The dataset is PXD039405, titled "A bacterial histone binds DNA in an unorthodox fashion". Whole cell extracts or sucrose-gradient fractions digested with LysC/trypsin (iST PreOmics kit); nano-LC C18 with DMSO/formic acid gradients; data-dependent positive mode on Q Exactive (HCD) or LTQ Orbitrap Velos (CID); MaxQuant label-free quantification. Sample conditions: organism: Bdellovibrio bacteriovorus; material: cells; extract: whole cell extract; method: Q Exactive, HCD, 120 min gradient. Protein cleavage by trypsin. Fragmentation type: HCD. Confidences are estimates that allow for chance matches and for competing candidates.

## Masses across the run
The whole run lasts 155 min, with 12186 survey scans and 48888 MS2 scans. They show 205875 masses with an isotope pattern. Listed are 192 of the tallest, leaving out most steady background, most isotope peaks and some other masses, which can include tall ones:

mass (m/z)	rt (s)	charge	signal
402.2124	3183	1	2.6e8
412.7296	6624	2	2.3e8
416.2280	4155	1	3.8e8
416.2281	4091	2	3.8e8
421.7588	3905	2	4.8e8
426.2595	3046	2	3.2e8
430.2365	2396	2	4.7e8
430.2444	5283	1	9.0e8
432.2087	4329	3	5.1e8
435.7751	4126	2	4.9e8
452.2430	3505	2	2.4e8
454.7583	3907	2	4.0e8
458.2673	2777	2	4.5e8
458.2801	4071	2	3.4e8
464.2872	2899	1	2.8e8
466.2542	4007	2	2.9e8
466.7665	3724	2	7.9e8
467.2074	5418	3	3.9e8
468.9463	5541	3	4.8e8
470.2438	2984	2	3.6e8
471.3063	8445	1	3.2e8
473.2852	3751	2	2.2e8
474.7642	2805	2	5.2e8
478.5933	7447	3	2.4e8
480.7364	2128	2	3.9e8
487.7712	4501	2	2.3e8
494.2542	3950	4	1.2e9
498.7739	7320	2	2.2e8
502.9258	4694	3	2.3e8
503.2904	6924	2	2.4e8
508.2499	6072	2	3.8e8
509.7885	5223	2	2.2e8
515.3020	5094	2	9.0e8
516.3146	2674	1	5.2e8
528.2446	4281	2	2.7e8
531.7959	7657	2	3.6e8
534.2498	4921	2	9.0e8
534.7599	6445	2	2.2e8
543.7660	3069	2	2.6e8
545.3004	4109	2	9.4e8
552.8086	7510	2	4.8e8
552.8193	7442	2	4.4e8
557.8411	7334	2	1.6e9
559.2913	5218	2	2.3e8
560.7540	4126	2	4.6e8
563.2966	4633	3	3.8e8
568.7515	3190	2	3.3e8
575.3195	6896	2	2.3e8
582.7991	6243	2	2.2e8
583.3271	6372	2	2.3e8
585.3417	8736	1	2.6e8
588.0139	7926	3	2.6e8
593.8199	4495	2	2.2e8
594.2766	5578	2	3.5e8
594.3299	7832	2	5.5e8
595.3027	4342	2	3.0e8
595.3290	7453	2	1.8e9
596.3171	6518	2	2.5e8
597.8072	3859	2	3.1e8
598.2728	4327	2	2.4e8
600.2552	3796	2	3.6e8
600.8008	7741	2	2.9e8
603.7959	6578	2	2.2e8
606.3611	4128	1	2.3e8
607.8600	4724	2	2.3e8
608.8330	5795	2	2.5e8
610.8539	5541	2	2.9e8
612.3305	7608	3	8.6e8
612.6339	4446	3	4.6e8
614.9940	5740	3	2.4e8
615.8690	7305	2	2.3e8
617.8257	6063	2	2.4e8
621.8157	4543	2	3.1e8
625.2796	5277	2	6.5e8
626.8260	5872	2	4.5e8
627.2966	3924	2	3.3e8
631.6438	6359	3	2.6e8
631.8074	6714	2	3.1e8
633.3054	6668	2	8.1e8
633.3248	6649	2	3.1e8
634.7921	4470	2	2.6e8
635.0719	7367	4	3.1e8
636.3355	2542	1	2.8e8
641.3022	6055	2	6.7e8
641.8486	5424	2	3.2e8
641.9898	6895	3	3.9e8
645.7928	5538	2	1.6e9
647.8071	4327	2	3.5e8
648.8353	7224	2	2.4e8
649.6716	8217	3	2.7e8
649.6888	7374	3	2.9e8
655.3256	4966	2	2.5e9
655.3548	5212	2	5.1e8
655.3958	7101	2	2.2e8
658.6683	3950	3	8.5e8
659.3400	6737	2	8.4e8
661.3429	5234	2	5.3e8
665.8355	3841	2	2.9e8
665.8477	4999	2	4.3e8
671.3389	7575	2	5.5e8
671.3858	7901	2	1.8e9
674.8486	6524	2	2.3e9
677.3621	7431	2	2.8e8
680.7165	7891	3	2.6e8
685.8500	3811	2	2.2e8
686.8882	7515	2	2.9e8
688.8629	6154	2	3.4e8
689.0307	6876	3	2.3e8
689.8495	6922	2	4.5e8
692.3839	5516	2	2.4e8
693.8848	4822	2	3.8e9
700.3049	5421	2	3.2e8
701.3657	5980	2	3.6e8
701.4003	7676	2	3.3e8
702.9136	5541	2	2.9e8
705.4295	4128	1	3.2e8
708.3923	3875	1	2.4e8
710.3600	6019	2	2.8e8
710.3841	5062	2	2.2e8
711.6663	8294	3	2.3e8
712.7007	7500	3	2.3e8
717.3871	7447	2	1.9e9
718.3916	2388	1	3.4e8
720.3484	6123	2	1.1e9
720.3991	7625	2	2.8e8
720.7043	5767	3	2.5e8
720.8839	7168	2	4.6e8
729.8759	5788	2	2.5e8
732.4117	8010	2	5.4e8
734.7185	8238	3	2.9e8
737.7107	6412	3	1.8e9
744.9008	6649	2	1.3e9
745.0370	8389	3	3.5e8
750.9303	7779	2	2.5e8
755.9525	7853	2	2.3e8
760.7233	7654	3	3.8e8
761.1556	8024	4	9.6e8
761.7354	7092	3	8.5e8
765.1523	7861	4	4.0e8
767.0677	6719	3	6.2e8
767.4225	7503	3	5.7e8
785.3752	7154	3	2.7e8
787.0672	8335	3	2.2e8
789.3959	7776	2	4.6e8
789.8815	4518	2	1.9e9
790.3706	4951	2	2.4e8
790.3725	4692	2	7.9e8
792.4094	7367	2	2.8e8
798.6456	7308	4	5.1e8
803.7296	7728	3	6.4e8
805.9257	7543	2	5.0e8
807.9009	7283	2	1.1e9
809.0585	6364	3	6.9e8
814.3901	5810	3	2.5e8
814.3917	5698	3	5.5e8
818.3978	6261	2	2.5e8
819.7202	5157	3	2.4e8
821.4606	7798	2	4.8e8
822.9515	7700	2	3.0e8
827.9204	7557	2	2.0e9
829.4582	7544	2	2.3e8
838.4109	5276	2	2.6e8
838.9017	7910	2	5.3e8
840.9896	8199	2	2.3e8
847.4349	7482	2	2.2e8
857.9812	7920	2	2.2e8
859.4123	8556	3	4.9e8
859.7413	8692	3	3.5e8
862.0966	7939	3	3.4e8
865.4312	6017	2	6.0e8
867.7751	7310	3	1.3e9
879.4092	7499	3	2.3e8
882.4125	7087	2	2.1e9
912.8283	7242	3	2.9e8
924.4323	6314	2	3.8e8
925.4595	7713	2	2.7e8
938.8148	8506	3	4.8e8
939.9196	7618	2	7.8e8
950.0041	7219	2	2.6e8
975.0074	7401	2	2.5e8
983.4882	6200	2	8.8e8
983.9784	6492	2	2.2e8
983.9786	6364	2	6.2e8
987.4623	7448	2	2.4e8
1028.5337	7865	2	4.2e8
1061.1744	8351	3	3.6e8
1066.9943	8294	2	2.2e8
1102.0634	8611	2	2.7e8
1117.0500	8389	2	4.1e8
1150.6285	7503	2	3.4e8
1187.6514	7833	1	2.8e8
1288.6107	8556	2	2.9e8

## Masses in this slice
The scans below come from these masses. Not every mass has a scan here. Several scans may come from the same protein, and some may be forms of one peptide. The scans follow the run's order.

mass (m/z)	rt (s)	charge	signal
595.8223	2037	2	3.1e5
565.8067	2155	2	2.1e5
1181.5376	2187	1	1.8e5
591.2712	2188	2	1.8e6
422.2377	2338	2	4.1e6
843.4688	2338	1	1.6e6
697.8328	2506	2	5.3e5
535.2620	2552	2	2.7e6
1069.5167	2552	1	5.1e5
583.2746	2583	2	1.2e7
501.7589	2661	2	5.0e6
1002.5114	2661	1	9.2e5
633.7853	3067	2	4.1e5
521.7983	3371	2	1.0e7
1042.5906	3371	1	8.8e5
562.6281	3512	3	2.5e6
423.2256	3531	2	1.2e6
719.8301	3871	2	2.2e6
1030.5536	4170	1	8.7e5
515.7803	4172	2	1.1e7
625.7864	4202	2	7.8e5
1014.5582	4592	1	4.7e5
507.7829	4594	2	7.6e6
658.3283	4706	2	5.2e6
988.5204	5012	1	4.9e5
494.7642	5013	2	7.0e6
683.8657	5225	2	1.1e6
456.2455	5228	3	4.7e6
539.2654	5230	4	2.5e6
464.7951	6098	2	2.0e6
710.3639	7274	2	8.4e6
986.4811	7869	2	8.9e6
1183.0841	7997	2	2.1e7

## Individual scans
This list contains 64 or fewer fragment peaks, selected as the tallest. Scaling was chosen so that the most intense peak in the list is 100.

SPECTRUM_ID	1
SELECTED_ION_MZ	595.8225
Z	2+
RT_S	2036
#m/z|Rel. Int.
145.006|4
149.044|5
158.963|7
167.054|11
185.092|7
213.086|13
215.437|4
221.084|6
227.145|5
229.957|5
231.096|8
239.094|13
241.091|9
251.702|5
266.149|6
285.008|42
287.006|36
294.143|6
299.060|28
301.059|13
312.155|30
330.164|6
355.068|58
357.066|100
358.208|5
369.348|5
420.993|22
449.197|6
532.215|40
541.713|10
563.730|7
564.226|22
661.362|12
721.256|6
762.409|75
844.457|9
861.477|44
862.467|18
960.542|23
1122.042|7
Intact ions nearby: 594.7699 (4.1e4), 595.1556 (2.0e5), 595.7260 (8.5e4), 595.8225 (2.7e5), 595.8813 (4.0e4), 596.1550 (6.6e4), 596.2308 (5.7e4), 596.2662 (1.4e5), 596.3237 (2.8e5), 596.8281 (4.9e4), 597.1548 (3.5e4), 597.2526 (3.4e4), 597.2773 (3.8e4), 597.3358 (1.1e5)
Candidate: ETVVTEQTRK [probable, 90%]
Annotation: 213.09: b2-H2O, 231.10: b2, 312.16: b3-H2O, 330.16: b3, 661.36: y5, 762.41: y6, 844.46: y7-NH3, 861.48: y7, 960.54: y8

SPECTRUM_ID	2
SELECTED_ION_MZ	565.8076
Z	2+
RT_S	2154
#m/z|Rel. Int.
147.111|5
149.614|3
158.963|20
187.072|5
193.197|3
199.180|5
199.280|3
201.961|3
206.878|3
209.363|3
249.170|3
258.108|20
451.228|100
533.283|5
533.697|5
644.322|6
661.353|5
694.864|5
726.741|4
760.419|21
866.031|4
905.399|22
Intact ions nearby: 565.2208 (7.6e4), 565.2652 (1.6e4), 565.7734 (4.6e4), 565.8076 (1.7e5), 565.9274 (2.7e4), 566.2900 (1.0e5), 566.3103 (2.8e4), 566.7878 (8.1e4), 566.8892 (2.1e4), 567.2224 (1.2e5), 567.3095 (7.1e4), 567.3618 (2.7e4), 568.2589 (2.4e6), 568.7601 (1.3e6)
Candidate: ADAIVQEEKK [secure, 99%]
Annotation: 147.11: y1, 187.07: b2, 258.11: b3, 533.28: y4, 644.32: y5-NH3, 661.35: y5, 760.42: y6

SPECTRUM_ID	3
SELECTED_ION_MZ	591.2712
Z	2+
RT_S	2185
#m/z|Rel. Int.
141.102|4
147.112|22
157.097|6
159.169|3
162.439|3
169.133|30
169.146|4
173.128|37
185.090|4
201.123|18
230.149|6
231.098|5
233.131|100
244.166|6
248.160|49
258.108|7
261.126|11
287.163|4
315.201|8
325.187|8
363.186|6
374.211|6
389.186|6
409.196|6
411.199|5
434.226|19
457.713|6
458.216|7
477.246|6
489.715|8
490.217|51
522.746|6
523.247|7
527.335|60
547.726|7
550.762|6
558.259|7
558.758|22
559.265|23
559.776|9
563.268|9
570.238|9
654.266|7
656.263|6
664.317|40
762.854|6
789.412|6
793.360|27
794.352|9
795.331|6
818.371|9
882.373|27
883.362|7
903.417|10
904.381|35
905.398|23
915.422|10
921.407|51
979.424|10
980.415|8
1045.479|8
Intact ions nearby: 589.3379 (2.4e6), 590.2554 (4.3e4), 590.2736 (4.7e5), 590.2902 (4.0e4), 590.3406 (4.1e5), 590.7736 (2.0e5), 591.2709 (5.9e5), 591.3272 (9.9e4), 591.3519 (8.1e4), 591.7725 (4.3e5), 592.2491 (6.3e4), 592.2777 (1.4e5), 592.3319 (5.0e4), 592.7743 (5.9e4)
Candidate: M(+15.99)IQETEADTK [secure, 99%]
Annotation: 147.11: y1, 230.15: y2-H2O, 231.10: int. ET, 233.13: a2, 248.16: y2, 258.11: int. QE, 261.13: b2, 325.19: b3-CH4SO, 363.19: y3, 389.19: b3, 434.23: y4, 563.27: y5, 664.32: y6, 793.36: y7, 903.42: y8-H2O, 904.38: y8-NH3, 921.41: y8

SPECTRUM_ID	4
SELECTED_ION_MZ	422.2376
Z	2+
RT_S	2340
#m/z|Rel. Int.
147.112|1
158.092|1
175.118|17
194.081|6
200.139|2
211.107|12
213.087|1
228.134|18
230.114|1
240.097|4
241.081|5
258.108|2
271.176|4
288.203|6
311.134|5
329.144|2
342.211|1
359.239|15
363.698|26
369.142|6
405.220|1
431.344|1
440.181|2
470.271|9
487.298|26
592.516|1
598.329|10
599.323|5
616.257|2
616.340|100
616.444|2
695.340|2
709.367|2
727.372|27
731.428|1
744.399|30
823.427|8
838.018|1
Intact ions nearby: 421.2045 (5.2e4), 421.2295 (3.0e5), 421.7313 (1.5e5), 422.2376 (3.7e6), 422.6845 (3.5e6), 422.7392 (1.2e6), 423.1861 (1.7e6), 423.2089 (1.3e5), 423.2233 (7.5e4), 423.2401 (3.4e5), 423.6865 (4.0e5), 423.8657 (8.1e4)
Candidate: VQEQALR [secure, 99%]
Annotation: 158.09: y1-NH3, 175.12: y1, 200.14: a2, 211.11: b2-NH3, 228.13: b2, 230.11: int. QE-CO, 240.10: int. QE-H2O, 258.11: int. QE, 271.18: y2-NH3, 288.20: y2, 311.13: int. EQA-H2O, 329.14: int. EQA, 342.21: y3-NH3, 359.24: y3, 363.70: y6-H2O²⁺, 470.27: y4-NH3, 487.30: y4, 598.33: y5-H2O, 616.34: y5, 727.37: y6-NH3, 744.40: y6

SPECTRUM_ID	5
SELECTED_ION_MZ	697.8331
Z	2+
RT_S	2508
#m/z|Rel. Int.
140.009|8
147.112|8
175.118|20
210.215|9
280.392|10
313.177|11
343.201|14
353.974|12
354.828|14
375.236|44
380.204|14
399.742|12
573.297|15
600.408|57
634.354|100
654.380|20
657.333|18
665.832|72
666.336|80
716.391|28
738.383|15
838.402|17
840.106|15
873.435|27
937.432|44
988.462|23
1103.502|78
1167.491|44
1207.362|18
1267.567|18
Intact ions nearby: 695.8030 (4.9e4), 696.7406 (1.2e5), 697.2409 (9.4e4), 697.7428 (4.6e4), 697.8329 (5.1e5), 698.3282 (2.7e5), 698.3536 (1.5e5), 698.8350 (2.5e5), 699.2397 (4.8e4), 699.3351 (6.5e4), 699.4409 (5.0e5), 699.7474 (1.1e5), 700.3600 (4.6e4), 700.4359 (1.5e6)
Candidate: KVDDTQAM(+15.99)DLSR [favoured, 80%]; or another sequence or form [outside chance, 20%]
Annotation: 175.12: y1, 343.20: b3, 375.24: y3, 573.30: y5-CH4SO, 665.83: precursor-CH4SO²⁺, 666.34: precursor-CH4SO²⁺ 13C, 873.44: y8-CH4SO, 937.43: y8, 988.46: y9-CH4SO, 1167.49: y10

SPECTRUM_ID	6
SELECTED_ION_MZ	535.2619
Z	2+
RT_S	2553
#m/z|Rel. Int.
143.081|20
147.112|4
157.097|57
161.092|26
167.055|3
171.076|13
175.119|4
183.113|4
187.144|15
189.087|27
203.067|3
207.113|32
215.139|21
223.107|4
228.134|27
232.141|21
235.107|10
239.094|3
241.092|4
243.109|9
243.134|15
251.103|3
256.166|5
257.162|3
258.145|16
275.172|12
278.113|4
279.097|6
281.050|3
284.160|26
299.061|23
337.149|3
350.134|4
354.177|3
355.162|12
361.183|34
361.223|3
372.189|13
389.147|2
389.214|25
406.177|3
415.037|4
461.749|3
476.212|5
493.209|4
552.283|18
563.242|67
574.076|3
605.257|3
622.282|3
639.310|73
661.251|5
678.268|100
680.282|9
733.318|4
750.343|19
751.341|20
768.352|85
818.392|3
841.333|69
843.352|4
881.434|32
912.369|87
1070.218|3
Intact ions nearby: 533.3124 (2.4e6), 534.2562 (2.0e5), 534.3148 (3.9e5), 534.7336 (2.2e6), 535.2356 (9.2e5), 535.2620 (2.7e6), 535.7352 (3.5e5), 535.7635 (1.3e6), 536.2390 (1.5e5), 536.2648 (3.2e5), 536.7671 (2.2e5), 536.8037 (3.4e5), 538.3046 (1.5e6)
Candidate: STIESYNQK [secure, 99%]
Annotation: 147.11: y1, 161.09: a2, 171.08: b2-H2O, 189.09: b2, 257.16: y2-H2O, 258.15: y2-NH3, 275.17: y2, 284.16: b3-H2O, 372.19: y3-NH3, 389.21: y3, 552.28: y4, 622.28: y5-NH3, 639.31: y5, 750.34: y6-H2O, 768.35: y6, 881.43: y7
Probably co-isolated: GVAYDSDEGR [z=2] - 157.10: b2, 175.12: y1, 228.13: b3, 232.14: y2, 361.18: y3, 476.21: y4, 563.24: y5, 678.27: y6, 841.33: y7, 912.37: y8

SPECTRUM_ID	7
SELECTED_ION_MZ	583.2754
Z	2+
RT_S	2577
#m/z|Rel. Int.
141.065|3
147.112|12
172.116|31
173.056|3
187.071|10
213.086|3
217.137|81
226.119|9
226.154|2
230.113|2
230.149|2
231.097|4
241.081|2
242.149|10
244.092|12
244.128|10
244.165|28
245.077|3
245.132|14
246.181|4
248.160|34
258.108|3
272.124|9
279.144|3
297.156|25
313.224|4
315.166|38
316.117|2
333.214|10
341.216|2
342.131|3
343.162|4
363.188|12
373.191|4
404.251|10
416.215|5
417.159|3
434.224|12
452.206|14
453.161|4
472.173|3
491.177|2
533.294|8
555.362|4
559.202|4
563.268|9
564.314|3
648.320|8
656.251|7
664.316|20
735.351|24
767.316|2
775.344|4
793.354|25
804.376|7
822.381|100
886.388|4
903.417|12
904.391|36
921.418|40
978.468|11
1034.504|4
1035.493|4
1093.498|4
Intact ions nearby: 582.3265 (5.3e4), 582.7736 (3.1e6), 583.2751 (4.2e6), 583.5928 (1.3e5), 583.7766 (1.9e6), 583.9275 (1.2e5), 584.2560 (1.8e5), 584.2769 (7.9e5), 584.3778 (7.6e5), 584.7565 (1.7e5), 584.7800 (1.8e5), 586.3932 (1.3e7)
Relative to scan 3, the neutral mass is about 15.99 Da lighter. The peaks in common include that scan's y1, y2, y3, y4, y5, y6, y7 and y8. Shifted by that mass: scan 3's b2 to 245.13, b3 to 373.19.
Candidate: MIQETEADTK [secure, 99%]
Annotation: 147.11: y1, 187.07: int. AD, 213.09: int. ET-H2O, 217.14: a2, 230.11: int. QE-CO, 230.15: y2-H2O, 231.10: int. ET, 242.15: int. IQ, 245.13: b2, 248.16: y2, 258.11: int. QE, 363.19: y3, 373.19: b3, 416.22: y4-H2O, 417.16: int. TEAD, 434.22: y4, 452.21: y8-H2O²⁺, 563.27: y5, 664.32: y6, 775.34: y7-H2O, 793.35: y7, 904.39: y8-NH3, 921.42: y8, 1034.50: y9

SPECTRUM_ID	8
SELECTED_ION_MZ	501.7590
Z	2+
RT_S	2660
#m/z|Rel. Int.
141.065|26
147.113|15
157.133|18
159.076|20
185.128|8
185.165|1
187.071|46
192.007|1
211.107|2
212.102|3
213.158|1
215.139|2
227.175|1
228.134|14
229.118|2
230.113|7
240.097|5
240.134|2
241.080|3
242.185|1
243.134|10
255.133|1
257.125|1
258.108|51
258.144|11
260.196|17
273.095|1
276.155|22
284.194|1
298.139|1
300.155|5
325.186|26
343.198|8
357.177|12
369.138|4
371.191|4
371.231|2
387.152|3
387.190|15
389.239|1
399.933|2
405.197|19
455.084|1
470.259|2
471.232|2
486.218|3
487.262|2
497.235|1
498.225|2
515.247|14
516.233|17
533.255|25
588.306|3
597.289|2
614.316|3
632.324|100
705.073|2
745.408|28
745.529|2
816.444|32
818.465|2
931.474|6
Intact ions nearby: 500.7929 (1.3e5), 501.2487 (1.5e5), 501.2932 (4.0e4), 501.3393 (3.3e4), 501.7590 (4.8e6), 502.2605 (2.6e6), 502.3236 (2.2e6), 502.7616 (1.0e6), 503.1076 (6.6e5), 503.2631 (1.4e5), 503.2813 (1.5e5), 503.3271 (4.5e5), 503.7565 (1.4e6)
Against scan 2, the neutral mass is about 128.10 Da lighter. Shared peaks include scan 2's b2, b3 and y1. Moved by the same mass: that scan's y4 to 405.20 (y3 here), y5 to 533.26 (y4 here), y6 to 632.32 (y5 here).
Candidate: ADAIVQEEK [secure, 99%]
Annotation: 147.11: y1, 157.13: int. AI-CO, 159.08: a2, 185.13: int. AI, 185.17: int. IV-CO, 187.07: b2, 213.16: int. IV, 228.13: int. VQ, 230.11: a3, 240.10: b3-H2O, 258.11: b3, 258.14: y2-H2O, 276.16: y2, 284.19: int. AIV, 300.16: int. DAI, 343.20: a4, 357.18: int. VQE, 369.14: int. QEE-H2O, 371.19: b4, 387.15: int. QEE, 387.19: y3-H2O, 405.20: y3, 470.26: b5, 486.22: int. VQEE, 515.25: y4-H2O, 516.23: y4-NH3, 533.26: y4, 614.32: y5-H2O, 632.32: y5, 745.41: y6, 816.44: y7, 931.47: y8

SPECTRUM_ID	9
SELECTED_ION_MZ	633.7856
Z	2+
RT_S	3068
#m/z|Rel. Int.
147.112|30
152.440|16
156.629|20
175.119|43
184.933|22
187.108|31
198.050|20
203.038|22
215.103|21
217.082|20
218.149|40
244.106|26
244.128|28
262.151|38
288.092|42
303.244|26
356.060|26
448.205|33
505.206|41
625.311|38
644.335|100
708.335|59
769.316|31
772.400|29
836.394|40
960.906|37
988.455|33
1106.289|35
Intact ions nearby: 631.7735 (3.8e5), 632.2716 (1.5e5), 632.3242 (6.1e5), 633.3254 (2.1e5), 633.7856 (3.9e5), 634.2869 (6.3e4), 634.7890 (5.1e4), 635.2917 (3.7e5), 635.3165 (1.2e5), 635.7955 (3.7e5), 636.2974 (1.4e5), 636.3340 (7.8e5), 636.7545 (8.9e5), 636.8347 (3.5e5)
Candidate: VDDTQAM(+15.99)DLSR [secure, 99%]
Annotation: 175.12: y1, 187.11: a2, 215.10: b2, 262.15: y2, 644.34: y6-CH4SO, 708.34: y6, 772.40: y7-CH4SO, 836.39: y7

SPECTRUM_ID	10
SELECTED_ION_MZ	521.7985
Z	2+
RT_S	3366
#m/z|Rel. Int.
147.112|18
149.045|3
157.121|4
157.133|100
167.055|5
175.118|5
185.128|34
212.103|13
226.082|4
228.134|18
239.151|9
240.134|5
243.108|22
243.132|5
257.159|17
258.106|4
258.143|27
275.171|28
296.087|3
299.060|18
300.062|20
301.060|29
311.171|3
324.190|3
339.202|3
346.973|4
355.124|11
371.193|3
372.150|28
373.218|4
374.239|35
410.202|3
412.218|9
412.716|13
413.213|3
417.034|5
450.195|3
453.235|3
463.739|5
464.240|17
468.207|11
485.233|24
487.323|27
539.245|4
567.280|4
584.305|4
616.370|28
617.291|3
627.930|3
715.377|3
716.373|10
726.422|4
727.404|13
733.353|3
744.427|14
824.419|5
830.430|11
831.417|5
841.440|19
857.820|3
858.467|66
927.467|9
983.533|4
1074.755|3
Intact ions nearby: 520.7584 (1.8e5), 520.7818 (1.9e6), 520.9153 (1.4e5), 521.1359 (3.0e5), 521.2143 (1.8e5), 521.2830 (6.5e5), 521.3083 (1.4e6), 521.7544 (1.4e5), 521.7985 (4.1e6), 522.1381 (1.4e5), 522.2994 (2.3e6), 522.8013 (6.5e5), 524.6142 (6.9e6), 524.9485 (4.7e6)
Candidate: ALNQELVQK [secure, 99%]
Annotation: 147.11: y1, 157.13: a2, 185.13: b2, 228.13: int. LN, 243.11: int. NQ, 243.13: int. EL, 257.16: y2-H2O, 258.11: int. QE, 258.14: y2-NH3, 275.17: y2, 371.19: int. QEL, 372.15: int. NQE, 374.24: y3, 410.20: b4-NH3, 485.23: int. LNQE, 487.32: y4, 539.25: b5-NH3, 616.37: y5, 727.40: y6-NH3, 744.43: y6, 841.44: y7-NH3, 858.47: y7

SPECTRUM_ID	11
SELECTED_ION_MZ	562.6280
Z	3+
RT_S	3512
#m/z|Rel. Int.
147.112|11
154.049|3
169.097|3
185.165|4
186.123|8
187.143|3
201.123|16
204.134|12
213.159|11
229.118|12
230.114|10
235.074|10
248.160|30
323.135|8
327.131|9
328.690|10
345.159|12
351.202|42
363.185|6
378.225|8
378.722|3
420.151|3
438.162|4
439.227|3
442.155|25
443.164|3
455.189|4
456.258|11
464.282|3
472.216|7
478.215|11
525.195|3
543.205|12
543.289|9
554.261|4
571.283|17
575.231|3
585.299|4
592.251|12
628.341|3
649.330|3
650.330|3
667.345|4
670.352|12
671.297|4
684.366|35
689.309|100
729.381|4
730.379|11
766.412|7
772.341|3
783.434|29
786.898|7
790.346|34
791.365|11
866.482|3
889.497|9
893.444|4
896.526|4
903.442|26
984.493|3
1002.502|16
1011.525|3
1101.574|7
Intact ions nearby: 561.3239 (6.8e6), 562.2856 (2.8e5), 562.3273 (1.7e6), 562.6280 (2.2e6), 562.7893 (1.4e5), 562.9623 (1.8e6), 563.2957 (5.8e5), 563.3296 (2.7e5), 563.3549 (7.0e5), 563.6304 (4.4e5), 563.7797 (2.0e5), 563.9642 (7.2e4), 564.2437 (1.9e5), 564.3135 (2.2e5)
Candidate: none found

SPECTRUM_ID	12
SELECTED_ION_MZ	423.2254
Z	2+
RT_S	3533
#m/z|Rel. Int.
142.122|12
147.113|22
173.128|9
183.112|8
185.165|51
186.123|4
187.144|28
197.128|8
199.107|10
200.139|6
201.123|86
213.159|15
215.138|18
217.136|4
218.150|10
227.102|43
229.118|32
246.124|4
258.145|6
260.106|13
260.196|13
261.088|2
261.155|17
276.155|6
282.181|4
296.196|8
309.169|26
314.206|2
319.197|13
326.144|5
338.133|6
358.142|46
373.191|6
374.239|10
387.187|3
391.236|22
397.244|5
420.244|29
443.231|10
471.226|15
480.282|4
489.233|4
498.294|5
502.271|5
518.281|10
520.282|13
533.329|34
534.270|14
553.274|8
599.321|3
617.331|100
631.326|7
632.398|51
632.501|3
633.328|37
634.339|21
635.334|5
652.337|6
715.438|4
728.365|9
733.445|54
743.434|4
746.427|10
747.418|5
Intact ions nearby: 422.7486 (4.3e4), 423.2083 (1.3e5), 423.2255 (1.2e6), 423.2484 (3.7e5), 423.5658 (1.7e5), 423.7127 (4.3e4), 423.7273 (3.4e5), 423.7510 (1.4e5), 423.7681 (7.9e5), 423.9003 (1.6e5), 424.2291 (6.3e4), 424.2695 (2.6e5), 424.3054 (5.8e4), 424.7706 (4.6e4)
Candidate: VEPEMLK [probable, 95%]
Annotation: 147.11: y1, 201.12: a2, 229.12: b2, 260.20: y2, 309.17: y5²⁺, 358.14: int. PEM, 391.24: y3, 471.23: int. PEML, 502.27: y4-H2O, 520.28: y4, 599.32: y5-H2O, 617.33: y5, 728.37: y6-H2O
Probably co-isolated: ITVLTTAK [z=2] - 215.14: b2, 218.15: y2, 314.21: b3, 319.20: y3, 420.24: y4, 533.33: y5, 632.40: y6, 733.45: y7

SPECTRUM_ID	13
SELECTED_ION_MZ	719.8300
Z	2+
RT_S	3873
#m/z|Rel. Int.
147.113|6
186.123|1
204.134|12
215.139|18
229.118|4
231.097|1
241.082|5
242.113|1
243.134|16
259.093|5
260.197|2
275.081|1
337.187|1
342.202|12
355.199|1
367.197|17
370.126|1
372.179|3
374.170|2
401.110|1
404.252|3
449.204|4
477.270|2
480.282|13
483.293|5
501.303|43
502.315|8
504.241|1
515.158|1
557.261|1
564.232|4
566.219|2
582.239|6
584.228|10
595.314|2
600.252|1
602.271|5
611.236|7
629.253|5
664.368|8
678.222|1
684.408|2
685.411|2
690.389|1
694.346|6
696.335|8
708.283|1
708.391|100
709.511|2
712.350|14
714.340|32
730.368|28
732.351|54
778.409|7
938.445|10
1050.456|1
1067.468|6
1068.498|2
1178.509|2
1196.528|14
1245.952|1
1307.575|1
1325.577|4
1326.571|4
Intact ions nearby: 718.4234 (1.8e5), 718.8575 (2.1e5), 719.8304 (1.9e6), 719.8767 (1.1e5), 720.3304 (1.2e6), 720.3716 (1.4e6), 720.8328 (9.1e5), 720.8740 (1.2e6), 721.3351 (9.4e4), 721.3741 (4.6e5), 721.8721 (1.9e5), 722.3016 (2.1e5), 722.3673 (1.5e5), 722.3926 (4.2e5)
Candidate: IEEEC(+57.02)NYPGSIK [secure, 99%]
Annotation: 147.11: y1, 215.14: a2, 242.11: int. PGS, 243.13: b2, 260.20: y2, 355.20: int. PGSI, 372.18: b3, 404.25: y4, 483.29: y5-H2O, 501.30: y5, 664.37: y6, 778.41: y7, 938.45: y8, 1050.46: y9-NH3, 1178.51: y10-H2O, 1196.53: y10, 1307.58: y11-H2O, 1325.58: y11, 1326.57: y11 13C

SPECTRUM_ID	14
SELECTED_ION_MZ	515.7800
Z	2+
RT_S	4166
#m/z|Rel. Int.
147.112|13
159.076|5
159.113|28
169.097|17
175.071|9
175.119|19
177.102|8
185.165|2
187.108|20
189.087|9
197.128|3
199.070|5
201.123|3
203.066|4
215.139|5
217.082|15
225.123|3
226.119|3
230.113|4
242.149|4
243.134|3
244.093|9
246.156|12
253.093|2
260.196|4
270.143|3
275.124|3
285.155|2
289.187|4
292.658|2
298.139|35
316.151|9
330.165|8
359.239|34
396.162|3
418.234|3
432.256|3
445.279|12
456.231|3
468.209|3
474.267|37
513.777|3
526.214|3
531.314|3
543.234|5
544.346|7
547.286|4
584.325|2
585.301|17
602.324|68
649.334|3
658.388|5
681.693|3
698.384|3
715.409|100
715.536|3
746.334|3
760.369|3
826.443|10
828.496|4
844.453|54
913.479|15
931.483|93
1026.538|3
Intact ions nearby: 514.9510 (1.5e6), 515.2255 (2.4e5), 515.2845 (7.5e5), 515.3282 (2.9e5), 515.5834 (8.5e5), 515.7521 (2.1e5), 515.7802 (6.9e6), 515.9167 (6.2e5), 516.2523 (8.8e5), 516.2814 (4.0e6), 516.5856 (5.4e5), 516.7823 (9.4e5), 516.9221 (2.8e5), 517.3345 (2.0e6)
Candidate: VSELQDIAR [secure, 99%]
Annotation: 159.11: a2, 169.10: b2-H2O, 175.12: y1, 187.11: b2, 189.09: int. SE-CO, 199.07: int. SE-H2O, 215.14: int. EL-CO, 217.08: int. SE, 225.12: int. EL-H2O, 242.15: int. LQ, 243.13: int. EL, 244.09: int. QD, 246.16: y2, 292.66: y5-H2O²⁺, 298.14: b3-H2O, 316.15: b3, 330.17: int. SEL, 359.24: y3, 474.27: y4, 585.30: y5-NH3, 602.32: y5, 698.38: y6-NH3, 715.41: y6, 826.44: y7-H2O, 844.45: y7, 913.48: y8-H2O, 931.48: y8

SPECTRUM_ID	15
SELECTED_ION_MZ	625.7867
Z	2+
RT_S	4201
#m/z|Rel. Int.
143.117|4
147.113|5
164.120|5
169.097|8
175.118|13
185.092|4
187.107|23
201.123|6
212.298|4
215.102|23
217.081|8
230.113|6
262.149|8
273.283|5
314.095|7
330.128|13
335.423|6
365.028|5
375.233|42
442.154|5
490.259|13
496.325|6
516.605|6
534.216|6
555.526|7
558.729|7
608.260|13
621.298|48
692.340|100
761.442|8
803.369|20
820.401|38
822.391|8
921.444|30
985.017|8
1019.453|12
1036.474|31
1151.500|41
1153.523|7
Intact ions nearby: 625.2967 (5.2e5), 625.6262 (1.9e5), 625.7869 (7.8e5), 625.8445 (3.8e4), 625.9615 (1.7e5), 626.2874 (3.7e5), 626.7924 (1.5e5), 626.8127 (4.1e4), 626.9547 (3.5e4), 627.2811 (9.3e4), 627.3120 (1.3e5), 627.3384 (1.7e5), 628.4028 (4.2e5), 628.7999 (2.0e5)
Relative to scan 9, this peptide measures about 16.00 Da lighter. Recurring here: that scan's b2, y1 and y2. Shifted by that mass: that scan's y6 to 692.34, y7 to 820.40.
Candidate: VDDTQAMDLSR [secure, 99%]
Annotation: 175.12: y1, 187.11: a2, 201.12: int. LS, 215.10: b2, 217.08: int. DT, 230.11: int. TQ, 262.15: y2, 330.13: b3, 375.23: y3, 490.26: y4, 621.30: y5, 692.34: y6, 803.37: y7-NH3, 820.40: y7, 921.44: y8, 1019.45: y9-NH3, 1036.47: y9, 1151.50: y10

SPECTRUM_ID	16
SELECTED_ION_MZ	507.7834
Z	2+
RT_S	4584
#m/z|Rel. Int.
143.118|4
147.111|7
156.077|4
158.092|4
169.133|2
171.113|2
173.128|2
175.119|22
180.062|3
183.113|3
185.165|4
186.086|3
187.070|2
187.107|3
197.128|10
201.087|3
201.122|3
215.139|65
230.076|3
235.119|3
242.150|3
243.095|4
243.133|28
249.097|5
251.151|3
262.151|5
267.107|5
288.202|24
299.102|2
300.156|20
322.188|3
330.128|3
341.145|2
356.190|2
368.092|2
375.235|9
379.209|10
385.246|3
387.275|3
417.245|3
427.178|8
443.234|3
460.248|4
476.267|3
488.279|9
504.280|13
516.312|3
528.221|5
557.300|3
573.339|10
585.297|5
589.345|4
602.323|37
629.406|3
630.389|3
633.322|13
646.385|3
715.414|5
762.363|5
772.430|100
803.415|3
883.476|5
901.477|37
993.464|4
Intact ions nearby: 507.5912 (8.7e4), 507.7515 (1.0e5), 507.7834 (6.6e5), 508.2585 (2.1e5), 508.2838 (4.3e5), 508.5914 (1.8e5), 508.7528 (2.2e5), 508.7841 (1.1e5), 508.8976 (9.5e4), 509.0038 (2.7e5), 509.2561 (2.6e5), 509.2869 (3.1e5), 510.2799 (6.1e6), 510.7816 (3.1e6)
Candidate: LEGLNAEIR [secure, 99%]
Annotation: 143.12: int. GL-CO, 158.09: y1-NH3, 171.11: int. GL, 175.12: y1, 186.09: int. NA, 187.07: int. EG, 201.09: int. AE, 215.14: a2, 243.13: b2, 288.20: y2, 300.16: b3, 356.19: int. GLNA, 417.25: y3, 488.28: y4, 585.30: y5-NH3, 602.32: y5, 715.41: y6, 772.43: y7, 883.48: y8-H2O, 901.48: y8

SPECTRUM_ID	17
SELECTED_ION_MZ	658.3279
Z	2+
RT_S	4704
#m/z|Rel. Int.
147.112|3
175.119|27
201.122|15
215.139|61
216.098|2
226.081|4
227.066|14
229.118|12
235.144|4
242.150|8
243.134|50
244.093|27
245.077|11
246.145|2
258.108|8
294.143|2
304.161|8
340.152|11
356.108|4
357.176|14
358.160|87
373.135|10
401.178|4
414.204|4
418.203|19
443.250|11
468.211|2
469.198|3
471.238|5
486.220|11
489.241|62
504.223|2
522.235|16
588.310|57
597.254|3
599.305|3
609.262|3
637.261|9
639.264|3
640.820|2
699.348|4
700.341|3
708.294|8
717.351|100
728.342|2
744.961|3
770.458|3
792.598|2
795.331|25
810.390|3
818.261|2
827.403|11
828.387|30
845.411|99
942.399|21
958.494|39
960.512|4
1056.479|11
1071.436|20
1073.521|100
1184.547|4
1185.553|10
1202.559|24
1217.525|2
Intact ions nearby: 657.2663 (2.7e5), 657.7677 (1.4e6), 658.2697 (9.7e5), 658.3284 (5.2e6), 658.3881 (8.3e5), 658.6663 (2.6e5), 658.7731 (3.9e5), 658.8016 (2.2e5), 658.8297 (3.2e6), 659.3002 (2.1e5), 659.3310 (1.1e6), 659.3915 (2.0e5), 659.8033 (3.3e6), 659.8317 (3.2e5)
Candidate: IEDLQEVANER [secure, 99%]
Annotation: 175.12: y1, 201.12: int. DL-CO, 215.14: a2, 216.10: int. NE-CO, 226.08: int. NE-H2O, 227.07: int. ED-H2O, 229.12: int. DL, 242.15: int. LQ, 243.13: b2, 244.09: int. NE, 245.08: int. ED, 258.11: int. QE, 304.16: y2, 340.15: b3-H2O, 357.18: int. DLQ, 358.16: b3, 401.18: y3-NH3, 414.20: y7-H2O²⁺, 418.20: y3, 486.22: int. EDLQ, 489.24: y4, 588.31: y5, 599.31: b5, 699.35: y6-H2O, 717.35: y6, 728.34: b6, 810.39: b7-NH3, 828.39: y7-NH3, 845.41: y7, 958.49: y8, 1073.52: y9, 1184.55: y10-H2O, 1202.56: y10

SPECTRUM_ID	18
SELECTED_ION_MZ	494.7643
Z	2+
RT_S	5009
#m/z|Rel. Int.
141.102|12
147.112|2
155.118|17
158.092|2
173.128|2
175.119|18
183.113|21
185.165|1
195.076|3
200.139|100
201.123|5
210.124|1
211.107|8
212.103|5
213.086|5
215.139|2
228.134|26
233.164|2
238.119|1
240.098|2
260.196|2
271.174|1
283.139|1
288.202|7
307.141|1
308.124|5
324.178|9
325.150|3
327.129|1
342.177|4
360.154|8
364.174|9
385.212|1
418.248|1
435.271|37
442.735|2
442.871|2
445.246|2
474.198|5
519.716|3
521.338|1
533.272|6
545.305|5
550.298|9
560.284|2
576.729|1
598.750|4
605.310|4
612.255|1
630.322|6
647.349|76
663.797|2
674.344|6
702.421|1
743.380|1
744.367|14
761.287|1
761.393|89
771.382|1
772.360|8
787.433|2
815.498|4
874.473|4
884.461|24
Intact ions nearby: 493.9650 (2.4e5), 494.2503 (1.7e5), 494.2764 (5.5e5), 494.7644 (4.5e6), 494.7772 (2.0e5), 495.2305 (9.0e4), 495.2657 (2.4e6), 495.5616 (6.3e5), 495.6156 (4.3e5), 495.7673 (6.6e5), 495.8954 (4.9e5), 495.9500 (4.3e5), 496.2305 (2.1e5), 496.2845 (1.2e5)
Candidate: NINPDFIR [secure, 99%]
Annotation: 158.09: y1-NH3, 175.12: y1, 200.14: a2, 210.12: b2-H2O, 211.11: b2-NH3, 212.10: int. NP, 213.09: int. PD, 228.13: b2, 271.17: y2-NH3, 288.20: y2, 324.18: y5²⁺, 325.15: b3-NH3, 327.13: int. NPD, 342.18: b3, 360.15: int. PDF, 418.25: y3-NH3, 435.27: y3, 474.20: int. NPDF, 533.27: y4-NH3, 550.30: y4, 630.32: y5-NH3, 647.35: y5, 743.38: y6-H2O, 744.37: y6-NH3, 761.39: y6, 874.47: y7

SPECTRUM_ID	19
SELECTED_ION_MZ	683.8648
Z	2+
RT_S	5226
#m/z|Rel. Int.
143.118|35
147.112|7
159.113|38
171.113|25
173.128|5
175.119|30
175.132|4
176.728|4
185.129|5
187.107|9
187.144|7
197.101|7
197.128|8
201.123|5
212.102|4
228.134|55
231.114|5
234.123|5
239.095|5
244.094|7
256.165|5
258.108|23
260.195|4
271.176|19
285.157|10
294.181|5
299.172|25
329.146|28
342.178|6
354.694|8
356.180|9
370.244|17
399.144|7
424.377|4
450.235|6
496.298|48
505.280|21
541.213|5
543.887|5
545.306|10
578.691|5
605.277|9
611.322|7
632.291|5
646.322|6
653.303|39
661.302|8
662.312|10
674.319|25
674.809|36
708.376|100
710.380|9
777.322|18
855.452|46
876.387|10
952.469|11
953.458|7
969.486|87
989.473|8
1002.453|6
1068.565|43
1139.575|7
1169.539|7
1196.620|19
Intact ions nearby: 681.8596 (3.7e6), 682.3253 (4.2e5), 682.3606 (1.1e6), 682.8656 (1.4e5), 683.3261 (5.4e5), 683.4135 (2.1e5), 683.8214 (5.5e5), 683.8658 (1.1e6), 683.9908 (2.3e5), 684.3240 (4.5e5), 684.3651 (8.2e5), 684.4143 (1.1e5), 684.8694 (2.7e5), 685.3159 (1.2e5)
Candidate: GIGAVNFPDAHIR [secure, 99%]
Annotation: 143.12: a2, 171.11: b2, 175.12: y1, 228.13: b3, 271.18: y2-NH3, 285.16: int. AVN, 299.17: b4, 342.18: int. GAVN, 354.69: y6²⁺, 496.30: y4, 611.32: y5, 708.38: y6, 855.45: y7, 952.47: y8-NH3, 969.49: y8, 1068.57: y9, 1139.58: y10, 1196.62: y11

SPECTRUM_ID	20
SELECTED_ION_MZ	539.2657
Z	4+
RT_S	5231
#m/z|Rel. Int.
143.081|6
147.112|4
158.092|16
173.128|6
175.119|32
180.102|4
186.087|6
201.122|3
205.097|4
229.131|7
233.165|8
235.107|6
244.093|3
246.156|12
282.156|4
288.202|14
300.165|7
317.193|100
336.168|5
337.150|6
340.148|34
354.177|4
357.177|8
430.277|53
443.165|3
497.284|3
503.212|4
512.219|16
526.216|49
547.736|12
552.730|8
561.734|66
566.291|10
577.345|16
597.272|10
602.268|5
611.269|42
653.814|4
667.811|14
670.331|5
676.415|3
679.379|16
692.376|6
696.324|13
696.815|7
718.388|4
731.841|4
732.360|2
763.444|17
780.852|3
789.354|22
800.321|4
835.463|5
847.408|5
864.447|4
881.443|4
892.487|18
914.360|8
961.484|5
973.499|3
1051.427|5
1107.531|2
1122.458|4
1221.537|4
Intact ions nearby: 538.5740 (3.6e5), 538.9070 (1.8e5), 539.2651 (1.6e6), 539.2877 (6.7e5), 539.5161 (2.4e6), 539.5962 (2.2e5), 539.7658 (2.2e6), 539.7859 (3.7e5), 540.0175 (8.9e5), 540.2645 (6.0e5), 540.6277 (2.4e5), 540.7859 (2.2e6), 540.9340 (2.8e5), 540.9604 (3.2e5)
Candidate: SMDHTVEGGHAVIGADFIAAR [favoured, 65%]; or SMDHSIEGGHAVIGADFIAAR [outside chance, 35%]
More than one peptide fits the precursor and some of the fragments.
Annotation (best match): 143.08: int. AA, 158.09: y1-NH3, 173.13: int. TV-CO, 175.12: y1, 201.12: int. TV, 229.13: y2-NH3, 244.09: int. EGG, 246.16: y2, 300.17: y3-NH3, 317.19: y3, 357.18: int. IGAD, 430.28: y4, 526.22: b10²⁺, 552.73: b11-H2O²⁺, 561.73: b11²⁺, 577.35: y5, 602.27: b12-H2O²⁺, 611.27: b12²⁺, 667.81: b13²⁺, 692.38: y6, 696.32: b14²⁺, 731.84: b15²⁺, 789.35: b16²⁺, 800.32: b7, 914.36: b9, 1051.43: b10, 1122.46: b11, 1221.54: b12

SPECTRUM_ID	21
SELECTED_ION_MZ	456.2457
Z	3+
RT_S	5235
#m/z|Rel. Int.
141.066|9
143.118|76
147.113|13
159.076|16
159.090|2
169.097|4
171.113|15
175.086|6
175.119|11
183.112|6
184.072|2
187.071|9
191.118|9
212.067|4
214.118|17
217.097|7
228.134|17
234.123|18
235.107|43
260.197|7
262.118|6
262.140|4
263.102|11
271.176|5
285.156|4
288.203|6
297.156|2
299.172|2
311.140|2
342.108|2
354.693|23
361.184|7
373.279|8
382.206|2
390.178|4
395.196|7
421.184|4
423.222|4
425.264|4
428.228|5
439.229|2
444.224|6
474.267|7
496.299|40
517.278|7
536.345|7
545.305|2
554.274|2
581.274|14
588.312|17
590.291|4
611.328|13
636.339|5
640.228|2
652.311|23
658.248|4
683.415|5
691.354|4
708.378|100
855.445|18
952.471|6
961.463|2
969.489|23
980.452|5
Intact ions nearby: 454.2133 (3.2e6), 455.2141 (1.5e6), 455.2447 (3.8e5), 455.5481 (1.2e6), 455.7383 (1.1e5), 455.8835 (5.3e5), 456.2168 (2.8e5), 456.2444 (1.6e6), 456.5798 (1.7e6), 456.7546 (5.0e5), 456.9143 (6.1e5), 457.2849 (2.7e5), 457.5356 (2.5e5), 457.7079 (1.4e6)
Same neutral mass as scan 19, in a different charge state and at about the same time. Shared peaks include that scan's b4, y1, y4, y5, y6, y6²⁺, y7 and y8.
Candidate: GIGAVNFPDAHIR [secure, 99%]
Annotation: 143.12: a2, 159.08: int. DA-CO, 171.11: b2, 175.12: y1, 187.07: int. DA, 214.12: int. VN, 228.13: b3, 234.12: int. NF-CO, 262.12: int. NF, 271.18: y2-NH3, 285.16: int. AVN, 288.20: y2, 299.17: b4, 354.69: y6²⁺, 361.18: int. VNF, 421.18: int. PDAH, 425.26: y3, 428.23: y7²⁺, 496.30: y4, 611.33: y5, 691.35: y6-NH3, 708.38: y6, 855.45: y7, 952.47: y8-NH3, 969.49: y8

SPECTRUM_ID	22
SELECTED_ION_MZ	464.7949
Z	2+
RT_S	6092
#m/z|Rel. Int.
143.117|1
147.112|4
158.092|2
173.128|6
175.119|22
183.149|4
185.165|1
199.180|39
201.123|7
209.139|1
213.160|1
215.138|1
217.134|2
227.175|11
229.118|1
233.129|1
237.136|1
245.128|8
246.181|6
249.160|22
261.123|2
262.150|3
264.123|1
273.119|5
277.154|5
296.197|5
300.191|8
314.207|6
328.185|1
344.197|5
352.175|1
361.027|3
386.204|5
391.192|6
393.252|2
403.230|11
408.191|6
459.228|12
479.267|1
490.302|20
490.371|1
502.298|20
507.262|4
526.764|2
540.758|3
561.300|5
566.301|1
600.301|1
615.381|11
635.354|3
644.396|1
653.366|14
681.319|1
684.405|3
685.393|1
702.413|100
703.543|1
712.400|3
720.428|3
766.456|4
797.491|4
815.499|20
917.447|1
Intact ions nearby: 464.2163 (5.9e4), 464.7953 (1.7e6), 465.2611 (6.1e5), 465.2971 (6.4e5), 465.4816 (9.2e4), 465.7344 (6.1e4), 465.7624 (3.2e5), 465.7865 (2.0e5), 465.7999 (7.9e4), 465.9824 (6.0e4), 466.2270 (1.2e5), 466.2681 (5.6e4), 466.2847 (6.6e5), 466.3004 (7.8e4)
Candidate: ILSLVIDR [secure, 99%]
Annotation: 158.09: y1-NH3, 173.13: int. LS-CO, 175.12: y1, 185.17: int. LV-CO, 199.18: a2, 201.12: int. LS, 213.16: int. LV, 227.18: b2, 229.12: int. ID, 273.12: y2-NH3, 296.20: b3-H2O, 300.19: int. SLV, 314.21: b3, 328.19: int. VID, 386.20: y3-NH3, 403.23: y3, 502.30: y4, 615.38: y5, 684.41: y6-H2O, 685.39: y6-NH3, 702.41: y6, 797.49: y7-H2O, 815.50: y7

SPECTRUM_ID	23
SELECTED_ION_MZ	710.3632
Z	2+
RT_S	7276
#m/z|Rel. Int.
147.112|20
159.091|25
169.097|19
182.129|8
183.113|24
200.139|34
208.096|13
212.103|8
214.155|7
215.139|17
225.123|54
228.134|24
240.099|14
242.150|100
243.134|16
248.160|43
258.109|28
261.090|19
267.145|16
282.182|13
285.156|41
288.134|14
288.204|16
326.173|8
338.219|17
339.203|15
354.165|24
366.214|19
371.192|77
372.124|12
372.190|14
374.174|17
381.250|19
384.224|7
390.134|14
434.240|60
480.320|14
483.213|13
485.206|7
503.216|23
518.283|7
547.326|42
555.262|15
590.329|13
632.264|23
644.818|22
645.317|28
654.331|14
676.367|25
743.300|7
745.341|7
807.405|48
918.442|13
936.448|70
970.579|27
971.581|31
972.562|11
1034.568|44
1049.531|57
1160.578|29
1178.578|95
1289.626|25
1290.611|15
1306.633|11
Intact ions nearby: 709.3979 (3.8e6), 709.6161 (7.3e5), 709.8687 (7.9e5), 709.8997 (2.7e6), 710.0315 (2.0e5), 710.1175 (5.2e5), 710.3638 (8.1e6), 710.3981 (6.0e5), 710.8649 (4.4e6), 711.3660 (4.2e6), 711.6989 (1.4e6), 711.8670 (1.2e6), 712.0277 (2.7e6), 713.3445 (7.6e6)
Candidate: IQEIEMELWTK [secure, 99%]
Annotation: 147.11: y1, 159.09: imm(W), 214.16: a2, 215.14: int. EI-CO, 225.12: b2-NH3, 240.10: int. QE-H2O, 242.15: b2, 243.13: int. EI, 248.16: y2, 258.11: int. QE, 261.09: int. EM, 288.13: int. WT, 354.17: b3-NH3, 371.19: b3, 372.12: int. EME-H2O, 374.17: int. IEM, 390.13: int. EME, 434.24: y3, 503.22: int. EIEM, 547.33: y4, 644.82: y10-H2O²⁺, 645.32: y10-H2O²⁺ 13C, 676.37: y5, 807.41: y6, 918.44: y7-H2O, 936.45: y7, 1049.53: y8, 1178.58: y9, 1306.63: y10
Probably co-isolated: QVGVPALVVFM(+15.99)NK [z=2] - 228.13: b2, 285.16: b3, 384.22: b4, 555.26: y4, 654.33: y5, 1034.57: y9

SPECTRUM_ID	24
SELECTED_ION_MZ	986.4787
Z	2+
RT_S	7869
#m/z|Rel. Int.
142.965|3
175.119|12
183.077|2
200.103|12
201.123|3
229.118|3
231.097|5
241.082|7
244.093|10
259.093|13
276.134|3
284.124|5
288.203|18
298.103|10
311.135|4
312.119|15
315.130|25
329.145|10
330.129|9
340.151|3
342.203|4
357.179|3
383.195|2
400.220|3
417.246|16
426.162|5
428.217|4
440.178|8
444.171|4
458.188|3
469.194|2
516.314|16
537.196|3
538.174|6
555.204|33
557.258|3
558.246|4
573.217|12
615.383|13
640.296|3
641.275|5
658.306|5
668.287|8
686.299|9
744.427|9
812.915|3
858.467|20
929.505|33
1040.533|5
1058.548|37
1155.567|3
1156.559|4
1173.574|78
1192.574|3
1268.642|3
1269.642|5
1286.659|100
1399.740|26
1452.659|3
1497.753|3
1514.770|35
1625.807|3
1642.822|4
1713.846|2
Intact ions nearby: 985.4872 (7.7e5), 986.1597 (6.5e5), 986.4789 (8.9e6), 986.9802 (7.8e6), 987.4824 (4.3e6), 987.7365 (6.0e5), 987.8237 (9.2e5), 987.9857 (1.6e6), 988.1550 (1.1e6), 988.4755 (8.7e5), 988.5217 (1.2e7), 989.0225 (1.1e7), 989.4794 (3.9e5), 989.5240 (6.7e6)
Candidate: EEAQDILDEANEVVELR [secure, 99%]
Annotation: 175.12: y1, 200.10: int. AQ, 201.12: int. DI-CO, 229.12: int. DI, 231.10: a2, 241.08: b2-H2O, 244.09: int. QD, 259.09: b2, 288.20: y2, 311.14: int. EAQ-H2O, 312.12: b3-H2O, 315.13: int. AQD, 329.15: int. EAQ, 330.13: b3, 342.20: int. DIL, 357.18: int. QDI, 400.22: y3-NH3, 417.25: y3, 428.22: int. AQDI, 440.18: b4-H2O, 444.17: int. EAQD, 458.19: b4, 516.31: y4, 555.20: b5-H2O, 573.22: b5, 615.38: y5, 658.31: a6, 668.29: b6-H2O, 686.30: b6, 744.43: y6, 812.92: y14-H2O²⁺, 858.47: y7, 929.51: y8, 1040.53: y9-H2O, 1058.55: y9, 1155.57: y10-H2O, 1173.57: y10, 1268.64: y11-H2O, 1269.64: y11-NH3, 1286.66: y11, 1399.74: y12, 1497.75: y13-NH3, 1514.77: y13, 1625.81: y14-NH3, 1642.82: y14

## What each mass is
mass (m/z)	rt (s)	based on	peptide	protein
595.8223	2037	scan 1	ETVVTEQTRK	rny2
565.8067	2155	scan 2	ADAIVQEEKK	rny2
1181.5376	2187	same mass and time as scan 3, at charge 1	M(+15.99)IQETEADTK	rny2
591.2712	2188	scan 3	M(+15.99)IQETEADTK	rny2
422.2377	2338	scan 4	VQEQALR	rny2
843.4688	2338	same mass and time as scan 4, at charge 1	VQEQALR	rny2
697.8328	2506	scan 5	KVDDTQAM(+15.99)DLSR (uncertain)	rny2, if the peptide is right
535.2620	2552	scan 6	STIESYNQK	rny2
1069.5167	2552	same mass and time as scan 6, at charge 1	STIESYNQK	rny2
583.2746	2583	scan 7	MIQETEADTK	rny2
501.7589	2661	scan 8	ADAIVQEEK	rny2
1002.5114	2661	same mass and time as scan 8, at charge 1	ADAIVQEEK	rny2
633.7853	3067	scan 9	VDDTQAM(+15.99)DLSR	rny2
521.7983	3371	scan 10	ALNQELVQK	rny2
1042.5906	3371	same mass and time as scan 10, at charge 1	ALNQELVQK	rny2
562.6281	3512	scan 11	no label	-
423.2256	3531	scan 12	VEPEMLK	rny2
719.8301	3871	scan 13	IEEEC(+57.02)NYPGSIK	rny2
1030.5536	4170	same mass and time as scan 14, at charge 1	VSELQDIAR	rny2
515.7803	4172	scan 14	VSELQDIAR	rny2
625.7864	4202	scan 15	VDDTQAMDLSR	rny2
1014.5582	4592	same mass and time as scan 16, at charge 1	LEGLNAEIR	rny2
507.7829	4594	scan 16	LEGLNAEIR	rny2
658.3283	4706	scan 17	IEDLQEVANER	rny2
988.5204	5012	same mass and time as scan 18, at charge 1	NINPDFIR	rny2
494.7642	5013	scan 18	NINPDFIR	rny2
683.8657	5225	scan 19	GIGAVNFPDAHIR	rny2
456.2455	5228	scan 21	GIGAVNFPDAHIR	rny2
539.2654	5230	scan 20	SMDHTVEGGHAVIGADFIAAR (uncertain)	rny2, if the peptide is right
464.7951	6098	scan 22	ILSLVIDR	rny2
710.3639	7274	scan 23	IQEIEMELWTK	rny2
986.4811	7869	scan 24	EEAQDILDEANEVVELR	rny2
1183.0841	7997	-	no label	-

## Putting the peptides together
- Scans 1, 2, 3, 4, 6, 7, 8, 9, 10, 12, 13, 14, 15, 16, 17, 18, 19, 21, 22, 23 and 24: 18 peptides of Ribonuclease Y 2 (rny2, Q6ML54). These scans cover residues 36-52, 60-77, 82-92, 96-105, 116-122, 137-145, 176-185, 195-202, 212-224, 281-288, 315-323, 439-456, 482-492, 498-509 and 515-524 of its 527 residues. Scans 5 and 20 may belong here too.